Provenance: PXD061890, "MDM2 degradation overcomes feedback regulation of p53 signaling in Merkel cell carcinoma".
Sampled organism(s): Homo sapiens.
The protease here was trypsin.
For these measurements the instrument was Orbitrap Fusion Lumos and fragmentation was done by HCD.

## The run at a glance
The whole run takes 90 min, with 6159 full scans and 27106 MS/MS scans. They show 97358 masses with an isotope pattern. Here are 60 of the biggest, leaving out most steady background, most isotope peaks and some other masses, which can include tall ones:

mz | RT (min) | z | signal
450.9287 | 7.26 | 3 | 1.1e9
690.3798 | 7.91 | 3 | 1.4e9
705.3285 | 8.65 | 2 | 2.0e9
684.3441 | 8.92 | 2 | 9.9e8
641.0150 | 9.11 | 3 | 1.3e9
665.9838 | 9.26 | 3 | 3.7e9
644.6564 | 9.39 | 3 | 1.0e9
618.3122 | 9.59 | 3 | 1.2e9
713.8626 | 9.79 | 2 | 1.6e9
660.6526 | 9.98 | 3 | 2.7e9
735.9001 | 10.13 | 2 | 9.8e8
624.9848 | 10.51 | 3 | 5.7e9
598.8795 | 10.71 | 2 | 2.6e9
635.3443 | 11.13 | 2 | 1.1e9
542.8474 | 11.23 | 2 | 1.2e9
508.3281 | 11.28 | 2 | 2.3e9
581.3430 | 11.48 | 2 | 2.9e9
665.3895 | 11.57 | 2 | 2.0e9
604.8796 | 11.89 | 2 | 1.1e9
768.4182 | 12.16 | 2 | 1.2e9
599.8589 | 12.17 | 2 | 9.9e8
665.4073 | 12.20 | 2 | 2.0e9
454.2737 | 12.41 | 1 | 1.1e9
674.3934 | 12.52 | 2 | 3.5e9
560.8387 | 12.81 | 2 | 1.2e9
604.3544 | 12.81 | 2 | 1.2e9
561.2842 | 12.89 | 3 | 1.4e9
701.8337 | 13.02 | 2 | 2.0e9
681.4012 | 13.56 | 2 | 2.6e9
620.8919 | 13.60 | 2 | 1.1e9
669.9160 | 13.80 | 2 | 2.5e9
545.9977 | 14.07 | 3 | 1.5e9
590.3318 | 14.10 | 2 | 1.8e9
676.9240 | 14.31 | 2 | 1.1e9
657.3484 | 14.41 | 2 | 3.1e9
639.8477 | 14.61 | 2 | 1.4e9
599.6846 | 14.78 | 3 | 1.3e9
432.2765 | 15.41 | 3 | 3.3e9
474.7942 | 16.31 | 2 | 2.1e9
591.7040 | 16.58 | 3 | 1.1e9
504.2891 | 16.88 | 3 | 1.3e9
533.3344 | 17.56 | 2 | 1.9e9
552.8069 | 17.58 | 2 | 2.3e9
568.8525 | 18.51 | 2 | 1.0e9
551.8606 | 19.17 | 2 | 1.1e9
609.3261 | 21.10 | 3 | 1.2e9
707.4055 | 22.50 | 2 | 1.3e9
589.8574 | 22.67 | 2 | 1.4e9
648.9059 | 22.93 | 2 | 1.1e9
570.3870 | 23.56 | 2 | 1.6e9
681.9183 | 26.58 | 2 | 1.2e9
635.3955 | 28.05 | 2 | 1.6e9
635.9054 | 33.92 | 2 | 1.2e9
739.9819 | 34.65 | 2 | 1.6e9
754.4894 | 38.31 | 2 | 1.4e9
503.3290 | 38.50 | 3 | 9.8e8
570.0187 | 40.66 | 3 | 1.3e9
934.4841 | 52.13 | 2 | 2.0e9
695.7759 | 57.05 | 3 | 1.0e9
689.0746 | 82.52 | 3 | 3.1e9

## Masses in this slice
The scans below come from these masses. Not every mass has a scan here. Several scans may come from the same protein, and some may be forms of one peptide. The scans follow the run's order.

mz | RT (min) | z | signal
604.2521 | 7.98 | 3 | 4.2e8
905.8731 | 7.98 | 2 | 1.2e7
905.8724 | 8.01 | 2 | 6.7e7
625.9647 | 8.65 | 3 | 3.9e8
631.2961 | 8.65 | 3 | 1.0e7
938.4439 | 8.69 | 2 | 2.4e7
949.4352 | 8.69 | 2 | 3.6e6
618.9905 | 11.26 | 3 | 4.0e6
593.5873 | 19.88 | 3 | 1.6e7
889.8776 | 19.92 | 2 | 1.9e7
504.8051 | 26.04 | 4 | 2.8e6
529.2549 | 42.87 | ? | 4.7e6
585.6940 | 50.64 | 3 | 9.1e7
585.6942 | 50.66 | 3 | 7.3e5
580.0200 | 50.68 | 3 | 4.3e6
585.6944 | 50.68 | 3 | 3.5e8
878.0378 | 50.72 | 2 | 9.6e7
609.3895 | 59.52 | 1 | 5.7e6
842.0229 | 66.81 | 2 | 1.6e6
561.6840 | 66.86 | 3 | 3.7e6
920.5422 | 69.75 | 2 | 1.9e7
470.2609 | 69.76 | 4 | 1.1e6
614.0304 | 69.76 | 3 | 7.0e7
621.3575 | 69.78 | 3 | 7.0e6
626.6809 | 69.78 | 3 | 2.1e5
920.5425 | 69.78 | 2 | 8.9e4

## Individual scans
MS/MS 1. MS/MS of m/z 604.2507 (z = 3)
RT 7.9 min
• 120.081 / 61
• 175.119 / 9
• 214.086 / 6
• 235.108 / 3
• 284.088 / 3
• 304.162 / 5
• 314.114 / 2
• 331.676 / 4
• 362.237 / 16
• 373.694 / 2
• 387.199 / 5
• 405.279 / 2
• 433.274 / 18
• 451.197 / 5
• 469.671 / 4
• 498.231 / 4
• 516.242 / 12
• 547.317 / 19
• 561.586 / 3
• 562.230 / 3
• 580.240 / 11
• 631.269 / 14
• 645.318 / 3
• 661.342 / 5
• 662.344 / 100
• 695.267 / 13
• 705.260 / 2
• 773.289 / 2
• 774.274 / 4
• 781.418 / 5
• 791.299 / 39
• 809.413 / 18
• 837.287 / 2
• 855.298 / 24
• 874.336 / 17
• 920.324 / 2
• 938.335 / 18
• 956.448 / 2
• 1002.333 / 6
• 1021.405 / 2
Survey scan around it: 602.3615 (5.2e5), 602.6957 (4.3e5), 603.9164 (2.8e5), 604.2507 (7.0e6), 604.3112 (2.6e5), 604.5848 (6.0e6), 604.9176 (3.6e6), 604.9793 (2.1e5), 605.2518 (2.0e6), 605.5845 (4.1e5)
Annotated peaks: {"175.119": "y1+", "304.162": "y2+", "451.197": "y3+", "580.240": "y4+", "695.267": "y5+", "855.298": "y6+", "1002.333": "y7+", "362.237": "b1+", "433.274": "b2+", "547.317": "b3+", "662.344": "b4+", "809.413": "b5+", "956.448": "b6+", "387.199": "y3-CH4SO+", "516.242": "y4-CH4SO+", "562.230": "y4-H2O+", "631.269": "y5-CH4SO+", "791.299": "y6-CH4SO+", "837.287": "y6-H2O+", "938.335": "y7-CH4SO+", "645.318": "b4-NH3+", "405.279": "a2+", "781.418": "a5+", "120.081": "imm(F)"}
Best match: [TMTpro]-GANDFM[Oxidation]C[Carbamidomethyl]DEM[Oxidation]ER
How sure: firm
From: T-complex protein 1 subunit alpha (TCP1, P17987)

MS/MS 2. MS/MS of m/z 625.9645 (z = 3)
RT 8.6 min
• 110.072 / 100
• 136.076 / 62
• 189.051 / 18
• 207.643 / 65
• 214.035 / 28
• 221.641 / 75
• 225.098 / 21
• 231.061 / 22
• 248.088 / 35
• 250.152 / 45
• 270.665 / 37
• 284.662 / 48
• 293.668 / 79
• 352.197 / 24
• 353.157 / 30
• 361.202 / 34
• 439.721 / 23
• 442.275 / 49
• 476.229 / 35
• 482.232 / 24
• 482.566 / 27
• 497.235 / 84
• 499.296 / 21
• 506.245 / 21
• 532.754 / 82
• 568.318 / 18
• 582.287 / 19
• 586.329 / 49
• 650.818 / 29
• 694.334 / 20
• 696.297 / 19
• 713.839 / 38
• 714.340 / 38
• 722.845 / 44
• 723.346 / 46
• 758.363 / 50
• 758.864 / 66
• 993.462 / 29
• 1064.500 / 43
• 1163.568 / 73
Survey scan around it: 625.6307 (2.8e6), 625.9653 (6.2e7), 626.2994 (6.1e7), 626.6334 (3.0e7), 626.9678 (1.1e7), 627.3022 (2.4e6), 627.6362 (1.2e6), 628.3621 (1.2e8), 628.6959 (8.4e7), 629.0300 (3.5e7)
Annotated peaks: {"248.088": "y2+", "442.275": "b1+", "221.641": "b1++", "499.296": "b2+", "250.152": "b2++", "586.329": "b3+", "293.668": "b3++", "439.721": "b5++", "993.462": "b6+", "497.235": "b6++", "1064.500": "b7+", "532.754": "b7++", "1163.568": "b8+", "582.287": "b8++", "650.818": "b9++", "694.334": "b10++", "722.845": "b11++", "758.363": "b12++", "231.061": "y2-NH3+", "696.297": "y7-NH3+", "568.318": "b3-H2O+", "284.662": "b3-H2O++", "713.839": "b11-H2O++", "225.098": "int. HS", "353.157": "int. HSGA", "110.072": "imm(H)", "136.076": "imm(Y)", "714.340": "b11-H2O++ 13C", "723.346": "b11++ 13C", "758.864": "b12++ 13C"}
Best match: [TMTpro]-HGSYEDAVHSGALND
How sure: firm
From: T-complex protein 1 subunit alpha (TCP1, P17987)

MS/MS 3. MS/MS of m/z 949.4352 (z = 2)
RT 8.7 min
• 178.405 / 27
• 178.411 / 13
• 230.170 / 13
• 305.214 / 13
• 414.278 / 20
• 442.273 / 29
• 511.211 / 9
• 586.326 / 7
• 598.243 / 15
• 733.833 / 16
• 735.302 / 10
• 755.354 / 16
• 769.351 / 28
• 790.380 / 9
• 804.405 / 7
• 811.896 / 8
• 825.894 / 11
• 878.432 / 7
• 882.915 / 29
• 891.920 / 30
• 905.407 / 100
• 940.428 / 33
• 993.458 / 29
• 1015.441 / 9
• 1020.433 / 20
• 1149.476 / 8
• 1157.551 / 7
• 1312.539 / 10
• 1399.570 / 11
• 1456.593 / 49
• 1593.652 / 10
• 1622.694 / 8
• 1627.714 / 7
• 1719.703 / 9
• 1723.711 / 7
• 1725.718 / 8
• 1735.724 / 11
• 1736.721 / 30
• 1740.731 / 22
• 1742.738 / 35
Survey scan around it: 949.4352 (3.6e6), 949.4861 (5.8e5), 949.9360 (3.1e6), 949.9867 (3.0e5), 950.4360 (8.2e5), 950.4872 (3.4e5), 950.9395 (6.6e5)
Annotated peaks: none
Best match: unassigned

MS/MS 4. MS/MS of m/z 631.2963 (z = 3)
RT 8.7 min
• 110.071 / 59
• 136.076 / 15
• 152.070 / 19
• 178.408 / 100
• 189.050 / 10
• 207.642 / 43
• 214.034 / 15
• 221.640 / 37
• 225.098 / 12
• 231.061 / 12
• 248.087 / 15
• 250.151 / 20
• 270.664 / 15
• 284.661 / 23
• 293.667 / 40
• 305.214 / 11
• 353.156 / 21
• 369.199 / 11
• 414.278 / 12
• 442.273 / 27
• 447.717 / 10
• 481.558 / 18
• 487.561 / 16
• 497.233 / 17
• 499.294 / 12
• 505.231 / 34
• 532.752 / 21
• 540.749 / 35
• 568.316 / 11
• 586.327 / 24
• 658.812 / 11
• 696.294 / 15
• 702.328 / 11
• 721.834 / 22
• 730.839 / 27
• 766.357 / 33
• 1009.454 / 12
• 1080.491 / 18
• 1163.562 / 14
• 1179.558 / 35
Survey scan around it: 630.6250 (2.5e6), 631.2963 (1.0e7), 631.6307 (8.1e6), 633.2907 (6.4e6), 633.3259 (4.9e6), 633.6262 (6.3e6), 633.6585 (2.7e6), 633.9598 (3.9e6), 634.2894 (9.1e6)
Annotated peaks: none
Best match: none found

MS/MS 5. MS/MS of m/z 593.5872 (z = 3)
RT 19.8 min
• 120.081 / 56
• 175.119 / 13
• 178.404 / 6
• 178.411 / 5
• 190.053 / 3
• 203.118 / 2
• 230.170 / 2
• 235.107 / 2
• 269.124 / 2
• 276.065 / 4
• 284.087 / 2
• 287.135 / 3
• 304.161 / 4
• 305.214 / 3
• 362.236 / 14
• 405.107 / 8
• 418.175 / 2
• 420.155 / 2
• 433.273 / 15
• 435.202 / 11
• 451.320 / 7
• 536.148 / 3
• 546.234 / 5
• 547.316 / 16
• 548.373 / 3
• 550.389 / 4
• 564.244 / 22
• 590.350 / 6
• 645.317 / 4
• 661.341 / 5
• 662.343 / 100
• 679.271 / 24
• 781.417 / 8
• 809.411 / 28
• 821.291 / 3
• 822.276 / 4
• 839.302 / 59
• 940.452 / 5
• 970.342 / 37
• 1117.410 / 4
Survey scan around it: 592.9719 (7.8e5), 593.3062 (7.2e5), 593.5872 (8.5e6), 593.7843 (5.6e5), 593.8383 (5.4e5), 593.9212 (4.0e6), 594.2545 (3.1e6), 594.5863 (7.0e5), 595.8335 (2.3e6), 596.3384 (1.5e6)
Compared with scan 1, the neutral mass is about 31.99 Da lighter. Recurring here: that scan's b1+, b2+, b3+, b4+, b5+, y1+ and y2+. Shifted by that mass: scan 1's y7+ to 970.342.
Annotated peaks: {"175.119": "y1+", "304.161": "y2+", "435.202": "y3+", "564.244": "y4+", "679.271": "y5+", "839.302": "y6+", "420.155": "y6++", "970.342": "y7+", "1117.410": "y8+", "362.236": "b1+", "433.273": "b2+", "547.316": "b3+", "662.343": "b4+", "809.411": "b5+", "940.452": "b6+", "287.135": "y2-NH3+", "418.175": "y3-NH3+", "546.234": "y4-H2O+", "821.291": "y6-H2O+", "822.276": "y6-NH3+", "645.317": "b4-NH3+", "781.417": "a5+", "276.065": "int. C[Carbamidomethyl]D", "405.107": "int. C[Carbamidomethyl]DE", "536.148": "int. MC[Carbamidomethyl]DE", "120.081": "imm(F)", "305.214": "cleaved tag"}
Best match: [TMTpro]-GANDFMC[Carbamidomethyl]DEMER
How sure: firm
From: T-complex protein 1 subunit alpha (TCP1, P17987)

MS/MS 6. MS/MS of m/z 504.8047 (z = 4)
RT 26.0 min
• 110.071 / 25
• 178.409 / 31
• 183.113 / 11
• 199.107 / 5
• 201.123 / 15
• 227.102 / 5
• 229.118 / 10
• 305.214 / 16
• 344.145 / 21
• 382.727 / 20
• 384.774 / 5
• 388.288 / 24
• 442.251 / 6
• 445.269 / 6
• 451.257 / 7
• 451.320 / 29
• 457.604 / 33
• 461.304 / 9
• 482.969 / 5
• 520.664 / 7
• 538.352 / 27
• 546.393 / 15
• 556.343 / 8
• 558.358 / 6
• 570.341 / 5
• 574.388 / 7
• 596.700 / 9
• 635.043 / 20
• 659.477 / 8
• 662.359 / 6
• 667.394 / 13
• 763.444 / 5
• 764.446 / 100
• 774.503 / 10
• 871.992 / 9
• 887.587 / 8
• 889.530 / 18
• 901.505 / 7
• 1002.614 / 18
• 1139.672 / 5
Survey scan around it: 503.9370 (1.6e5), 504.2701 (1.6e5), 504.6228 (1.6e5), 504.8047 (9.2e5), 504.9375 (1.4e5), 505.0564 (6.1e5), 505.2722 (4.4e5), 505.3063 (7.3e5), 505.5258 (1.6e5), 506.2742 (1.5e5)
Annotated peaks: {"451.320": "y1+", "538.352": "y2+", "667.394": "y3+", "764.446": "y4+", "382.727": "y4++", "901.505": "y5+", "451.257": "y5++", "482.969": "y7+++", "520.664": "y8+++", "596.700": "y10+++", "635.043": "y11+++", "229.118": "b2+", "344.145": "b3+", "1002.614": "b6+", "558.358": "b7++", "442.251": "y5-H2O++", "201.123": "a2+", "199.107": "int. PE-CO", "227.102": "int. PE", "546.393": "int. IK[TMTpro]", "659.477": "int. LIK[TMTpro]", "774.503": "int. DLIK[TMTpro]", "110.071": "imm(H)", "305.214": "cleaved tag"}
Best match: IDDLIK[TMTpro]LHPESK[TMTpro]
How sure: firm
From: T-complex protein 1 subunit alpha (TCP1, P17987)

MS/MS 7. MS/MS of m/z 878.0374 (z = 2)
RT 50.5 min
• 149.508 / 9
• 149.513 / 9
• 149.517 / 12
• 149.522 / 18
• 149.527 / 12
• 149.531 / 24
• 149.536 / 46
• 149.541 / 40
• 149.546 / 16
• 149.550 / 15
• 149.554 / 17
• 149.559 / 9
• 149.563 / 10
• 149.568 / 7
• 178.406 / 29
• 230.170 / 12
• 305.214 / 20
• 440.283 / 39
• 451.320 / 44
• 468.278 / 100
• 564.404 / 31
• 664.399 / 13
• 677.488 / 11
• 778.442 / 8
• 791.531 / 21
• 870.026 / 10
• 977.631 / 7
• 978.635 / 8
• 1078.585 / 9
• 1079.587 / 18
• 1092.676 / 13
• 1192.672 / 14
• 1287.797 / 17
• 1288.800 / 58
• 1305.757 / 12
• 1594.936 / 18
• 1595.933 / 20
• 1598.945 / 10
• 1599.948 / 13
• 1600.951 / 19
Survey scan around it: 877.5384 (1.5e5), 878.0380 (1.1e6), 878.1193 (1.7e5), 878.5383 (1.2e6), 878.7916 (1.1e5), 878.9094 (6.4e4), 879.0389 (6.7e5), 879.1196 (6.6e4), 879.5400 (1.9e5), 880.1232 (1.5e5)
Annotated peaks: {"451.320": "y1+", "564.404": "y2+", "677.488": "y3+", "791.531": "y4+", "977.631": "y6+", "1287.797": "y9+", "468.278": "b1+", "664.399": "b3+", "778.442": "b4+", "1078.585": "b7+", "440.283": "a1+", "305.214": "cleaved tag", "978.635": "y6+ 13C"}
Best match: [TMTpro]-YPVNSVNILK[TMTpro]
How sure: firm
From: T-complex protein 1 subunit alpha (TCP1, P17987)

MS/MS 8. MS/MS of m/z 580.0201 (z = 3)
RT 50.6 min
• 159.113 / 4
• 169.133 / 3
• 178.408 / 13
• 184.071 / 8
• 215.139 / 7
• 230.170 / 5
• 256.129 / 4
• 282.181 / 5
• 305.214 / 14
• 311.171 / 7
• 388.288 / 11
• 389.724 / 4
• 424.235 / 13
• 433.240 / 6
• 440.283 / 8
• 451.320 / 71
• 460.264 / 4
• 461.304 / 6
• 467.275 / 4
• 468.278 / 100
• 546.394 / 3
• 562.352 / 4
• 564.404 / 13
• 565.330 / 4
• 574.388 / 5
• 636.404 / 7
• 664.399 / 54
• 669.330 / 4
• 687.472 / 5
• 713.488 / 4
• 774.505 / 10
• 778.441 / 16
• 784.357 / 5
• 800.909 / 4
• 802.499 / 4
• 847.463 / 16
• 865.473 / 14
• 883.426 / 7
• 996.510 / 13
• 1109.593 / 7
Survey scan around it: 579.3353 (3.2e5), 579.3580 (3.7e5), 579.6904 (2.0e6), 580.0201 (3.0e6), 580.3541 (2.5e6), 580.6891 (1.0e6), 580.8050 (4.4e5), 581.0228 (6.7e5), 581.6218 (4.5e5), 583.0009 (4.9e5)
Against scan 7, this peptide measures about 17.02 Da lighter. Recurring here: scan 7's b1+, b3+, b4+, y1+ and y2+. Shifted by that mass: that scan's y4+ to 774.505.
Annotated peaks: {"451.320": "y1+", "564.404": "y2+", "774.505": "y4+", "468.278": "b1+", "565.330": "b2+", "664.399": "b3+", "778.441": "b4+", "865.473": "b5+", "546.394": "y2-H2O+", "847.463": "b5-H2O+", "440.283": "a1+", "636.404": "a3+", "311.171": "int. PVN", "305.214": "cleaved tag"}
Best match: [TMTpro]-YPVNSVN[Ammonia-loss]ILK[TMTpro]
How sure: fair
From: T-complex protein 1 subunit alpha (TCP1, P17987), if the peptide is right

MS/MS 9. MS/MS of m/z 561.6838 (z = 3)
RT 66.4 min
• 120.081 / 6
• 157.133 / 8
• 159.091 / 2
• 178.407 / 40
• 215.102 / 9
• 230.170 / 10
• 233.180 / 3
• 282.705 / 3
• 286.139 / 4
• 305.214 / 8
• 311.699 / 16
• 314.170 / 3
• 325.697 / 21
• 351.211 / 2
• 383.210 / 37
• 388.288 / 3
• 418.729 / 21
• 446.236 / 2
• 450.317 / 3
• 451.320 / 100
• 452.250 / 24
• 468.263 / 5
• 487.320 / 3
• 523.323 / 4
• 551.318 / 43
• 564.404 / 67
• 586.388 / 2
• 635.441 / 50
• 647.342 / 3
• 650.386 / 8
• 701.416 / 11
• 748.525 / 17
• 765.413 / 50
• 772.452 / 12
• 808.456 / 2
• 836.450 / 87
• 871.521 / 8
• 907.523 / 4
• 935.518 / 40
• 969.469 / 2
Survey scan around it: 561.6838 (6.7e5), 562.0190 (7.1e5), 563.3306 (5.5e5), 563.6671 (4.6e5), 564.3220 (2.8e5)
Annotated peaks: {"451.320": "y1+", "564.404": "y2+", "282.705": "y2++", "635.441": "y3+", "748.525": "y4+", "452.250": "b1+", "551.318": "b2+", "650.386": "b3+", "765.413": "b4+", "836.450": "b5+", "935.518": "b6+", "487.320": "b2-CH4SO+", "586.388": "b3-CH4SO+", "701.416": "b4-CH4SO+", "772.452": "b5-CH4SO+", "871.521": "b6-CH4SO+", "523.323": "a2+", "808.456": "a5+", "907.523": "a6+", "215.102": "int. VD", "286.139": "int. VDA", "314.170": "int. VVD", "305.214": "cleaved tag"}
Best match: [TMTpro]-M[Oxidation]VVDAVLAIK[TMTpro]
How sure: firm
From: T-complex protein 1 subunit alpha (TCP1, P17987)

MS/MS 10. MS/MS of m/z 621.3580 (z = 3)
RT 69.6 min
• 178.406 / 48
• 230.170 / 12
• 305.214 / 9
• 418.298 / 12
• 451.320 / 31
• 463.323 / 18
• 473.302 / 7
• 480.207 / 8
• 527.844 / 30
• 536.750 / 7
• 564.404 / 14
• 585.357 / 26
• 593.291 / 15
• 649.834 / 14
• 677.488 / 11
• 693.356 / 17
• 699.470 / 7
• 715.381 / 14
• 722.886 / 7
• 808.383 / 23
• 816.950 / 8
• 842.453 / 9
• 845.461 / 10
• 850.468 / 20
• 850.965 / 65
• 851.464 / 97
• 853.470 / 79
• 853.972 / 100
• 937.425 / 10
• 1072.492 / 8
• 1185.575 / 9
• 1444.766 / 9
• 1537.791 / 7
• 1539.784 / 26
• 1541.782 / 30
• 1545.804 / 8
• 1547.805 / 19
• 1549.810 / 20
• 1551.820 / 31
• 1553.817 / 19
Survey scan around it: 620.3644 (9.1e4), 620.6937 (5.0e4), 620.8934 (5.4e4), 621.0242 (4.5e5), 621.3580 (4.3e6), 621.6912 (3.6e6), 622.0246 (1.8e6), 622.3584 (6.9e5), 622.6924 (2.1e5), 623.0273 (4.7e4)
Annotated peaks: none
Best match: not identified

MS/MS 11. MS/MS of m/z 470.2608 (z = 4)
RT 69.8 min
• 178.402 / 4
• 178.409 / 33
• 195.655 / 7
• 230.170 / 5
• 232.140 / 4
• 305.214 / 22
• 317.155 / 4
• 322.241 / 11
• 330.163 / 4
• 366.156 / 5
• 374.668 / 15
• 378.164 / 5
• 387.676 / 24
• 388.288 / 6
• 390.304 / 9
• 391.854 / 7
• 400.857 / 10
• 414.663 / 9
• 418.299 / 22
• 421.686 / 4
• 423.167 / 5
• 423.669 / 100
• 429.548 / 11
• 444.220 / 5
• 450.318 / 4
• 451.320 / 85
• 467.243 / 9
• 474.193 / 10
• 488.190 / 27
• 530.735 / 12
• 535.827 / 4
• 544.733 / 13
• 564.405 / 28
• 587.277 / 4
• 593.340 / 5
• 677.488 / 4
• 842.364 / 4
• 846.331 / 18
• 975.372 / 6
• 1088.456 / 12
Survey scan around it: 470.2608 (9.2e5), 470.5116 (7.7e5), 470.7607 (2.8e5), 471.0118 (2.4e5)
Annotated peaks: {"451.320": "y1+", "564.405": "y2+", "677.488": "y3+", "418.299": "b1+", "846.331": "b4+", "975.372": "b5+", "1088.456": "b6+", "390.304": "a1+", "305.214": "cleaved tag"}
Best match: [TMTpro]-IC[Carbamidomethyl]DDELILIK[TMTpro] and a calcium ion in place of two protons (+37.947 Da), position not fixed by the fragments
How sure: good
From: T-complex protein 1 subunit alpha (TCP1, P17987)

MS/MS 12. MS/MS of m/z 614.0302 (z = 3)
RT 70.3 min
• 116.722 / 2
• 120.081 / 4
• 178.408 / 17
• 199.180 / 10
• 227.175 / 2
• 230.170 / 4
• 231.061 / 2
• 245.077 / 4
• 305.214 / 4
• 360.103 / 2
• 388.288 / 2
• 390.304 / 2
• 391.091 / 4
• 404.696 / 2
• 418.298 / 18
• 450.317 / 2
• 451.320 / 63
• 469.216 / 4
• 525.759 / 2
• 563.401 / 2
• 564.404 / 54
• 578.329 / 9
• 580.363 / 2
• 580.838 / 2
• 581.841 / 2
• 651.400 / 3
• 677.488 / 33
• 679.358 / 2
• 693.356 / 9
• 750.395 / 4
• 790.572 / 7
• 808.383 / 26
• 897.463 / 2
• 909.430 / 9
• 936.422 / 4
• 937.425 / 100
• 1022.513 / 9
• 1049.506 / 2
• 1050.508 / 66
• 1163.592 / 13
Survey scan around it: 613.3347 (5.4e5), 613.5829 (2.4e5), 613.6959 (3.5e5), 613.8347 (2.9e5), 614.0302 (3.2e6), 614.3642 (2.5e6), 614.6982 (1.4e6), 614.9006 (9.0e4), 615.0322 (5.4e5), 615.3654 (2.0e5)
Relative to scan 11, the neutral mass is about 37.95 Da lighter. Recurring here: that scan's b1+, y1+, y2+ and y3+. Shifted by that mass: that scan's b4+ to 808.383, b5+ to 937.425, b6+ to 1050.508.
Annotated peaks: {"451.320": "y1+", "564.404": "y2+", "677.488": "y3+", "790.572": "y4+", "418.298": "b1+", "578.329": "b2+", "693.356": "b3+", "808.383": "b4+", "937.425": "b5+", "1050.508": "b6+", "1163.592": "b7+", "390.304": "a1+", "909.430": "a5+", "1022.513": "a6+", "199.180": "int. LI-CO", "227.175": "int. LI", "231.061": "int. DD", "245.077": "int. DE", "360.103": "int. DDE", "391.091": "int. C[Carbamidomethyl]DD", "305.214": "cleaved tag"}
Best match: [TMTpro]-IC[Carbamidomethyl]DDELILIK[TMTpro]
How sure: firm
From: T-complex protein 1 subunit alpha (TCP1, P17987)

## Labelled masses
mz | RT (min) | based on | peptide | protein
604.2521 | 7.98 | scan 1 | [TMTpro]-GANDFM[Oxidation]C[Carbamidomethyl]DEM[Oxidation]ER | TCP1
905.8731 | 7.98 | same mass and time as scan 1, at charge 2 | [TMTpro]-GANDFM[Oxidation]C[Carbamidomethyl]DEM[Oxidation]ER | TCP1
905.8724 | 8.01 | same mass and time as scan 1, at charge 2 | [TMTpro]-GANDFM[Oxidation]C[Carbamidomethyl]DEM[Oxidation]ER | TCP1
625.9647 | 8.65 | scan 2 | [TMTpro]-HGSYEDAVHSGALND | TCP1
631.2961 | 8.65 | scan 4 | unknown | -
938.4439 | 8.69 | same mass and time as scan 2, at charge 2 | [TMTpro]-HGSYEDAVHSGALND | TCP1
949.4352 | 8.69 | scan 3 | unknown | -
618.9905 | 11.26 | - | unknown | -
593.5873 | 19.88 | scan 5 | [TMTpro]-GANDFMC[Carbamidomethyl]DEMER | TCP1
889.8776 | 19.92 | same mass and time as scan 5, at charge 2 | [TMTpro]-GANDFMC[Carbamidomethyl]DEMER | TCP1
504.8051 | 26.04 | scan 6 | IDDLIK[TMTpro]LHPESK[TMTpro] | TCP1
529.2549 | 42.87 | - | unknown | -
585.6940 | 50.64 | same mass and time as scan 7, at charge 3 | [TMTpro]-YPVNSVNILK[TMTpro] | TCP1
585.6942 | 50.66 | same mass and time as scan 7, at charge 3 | [TMTpro]-YPVNSVNILK[TMTpro] | TCP1
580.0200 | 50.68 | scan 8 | [TMTpro]-YPVNSVN[Ammonia-loss]ILK[TMTpro] (uncertain) | TCP1, if the peptide is right
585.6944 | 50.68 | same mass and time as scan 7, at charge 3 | [TMTpro]-YPVNSVNILK[TMTpro] | TCP1
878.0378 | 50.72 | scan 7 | [TMTpro]-YPVNSVNILK[TMTpro] | TCP1
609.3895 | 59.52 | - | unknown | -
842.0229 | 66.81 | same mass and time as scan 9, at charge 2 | [TMTpro]-M[Oxidation]VVDAVLAIK[TMTpro] | TCP1
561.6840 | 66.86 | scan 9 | [TMTpro]-M[Oxidation]VVDAVLAIK[TMTpro] | TCP1
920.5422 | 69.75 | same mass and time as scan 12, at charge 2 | [TMTpro]-IC[Carbamidomethyl]DDELILIK[TMTpro] | TCP1
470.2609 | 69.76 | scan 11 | [TMTpro]-IC[Carbamidomethyl]DDELILIK[TMTpro] with a calcium ion in place of two protons (+37.947 Da); the site is not settled | TCP1
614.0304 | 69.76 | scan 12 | [TMTpro]-IC[Carbamidomethyl]DDELILIK[TMTpro] | TCP1
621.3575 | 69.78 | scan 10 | unknown | -
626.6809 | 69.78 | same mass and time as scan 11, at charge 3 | [TMTpro]-IC[Carbamidomethyl]DDELILIK[TMTpro] with a calcium ion in place of two protons (+37.947 Da); the site is not settled | TCP1
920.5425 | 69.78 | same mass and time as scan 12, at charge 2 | [TMTpro]-IC[Carbamidomethyl]DDELILIK[TMTpro] | TCP1

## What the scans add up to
- Scans 1, 2, 5, 6, 7, 9, 11 and 12: 6 peptides of T-complex protein 1 subunit alpha (TCP1, P17987). These scans cover residues 171-180, 190-199, 356-365, 379-390, 527-538 and 542-556 of its 556 residues. Scan 8 may belong here too.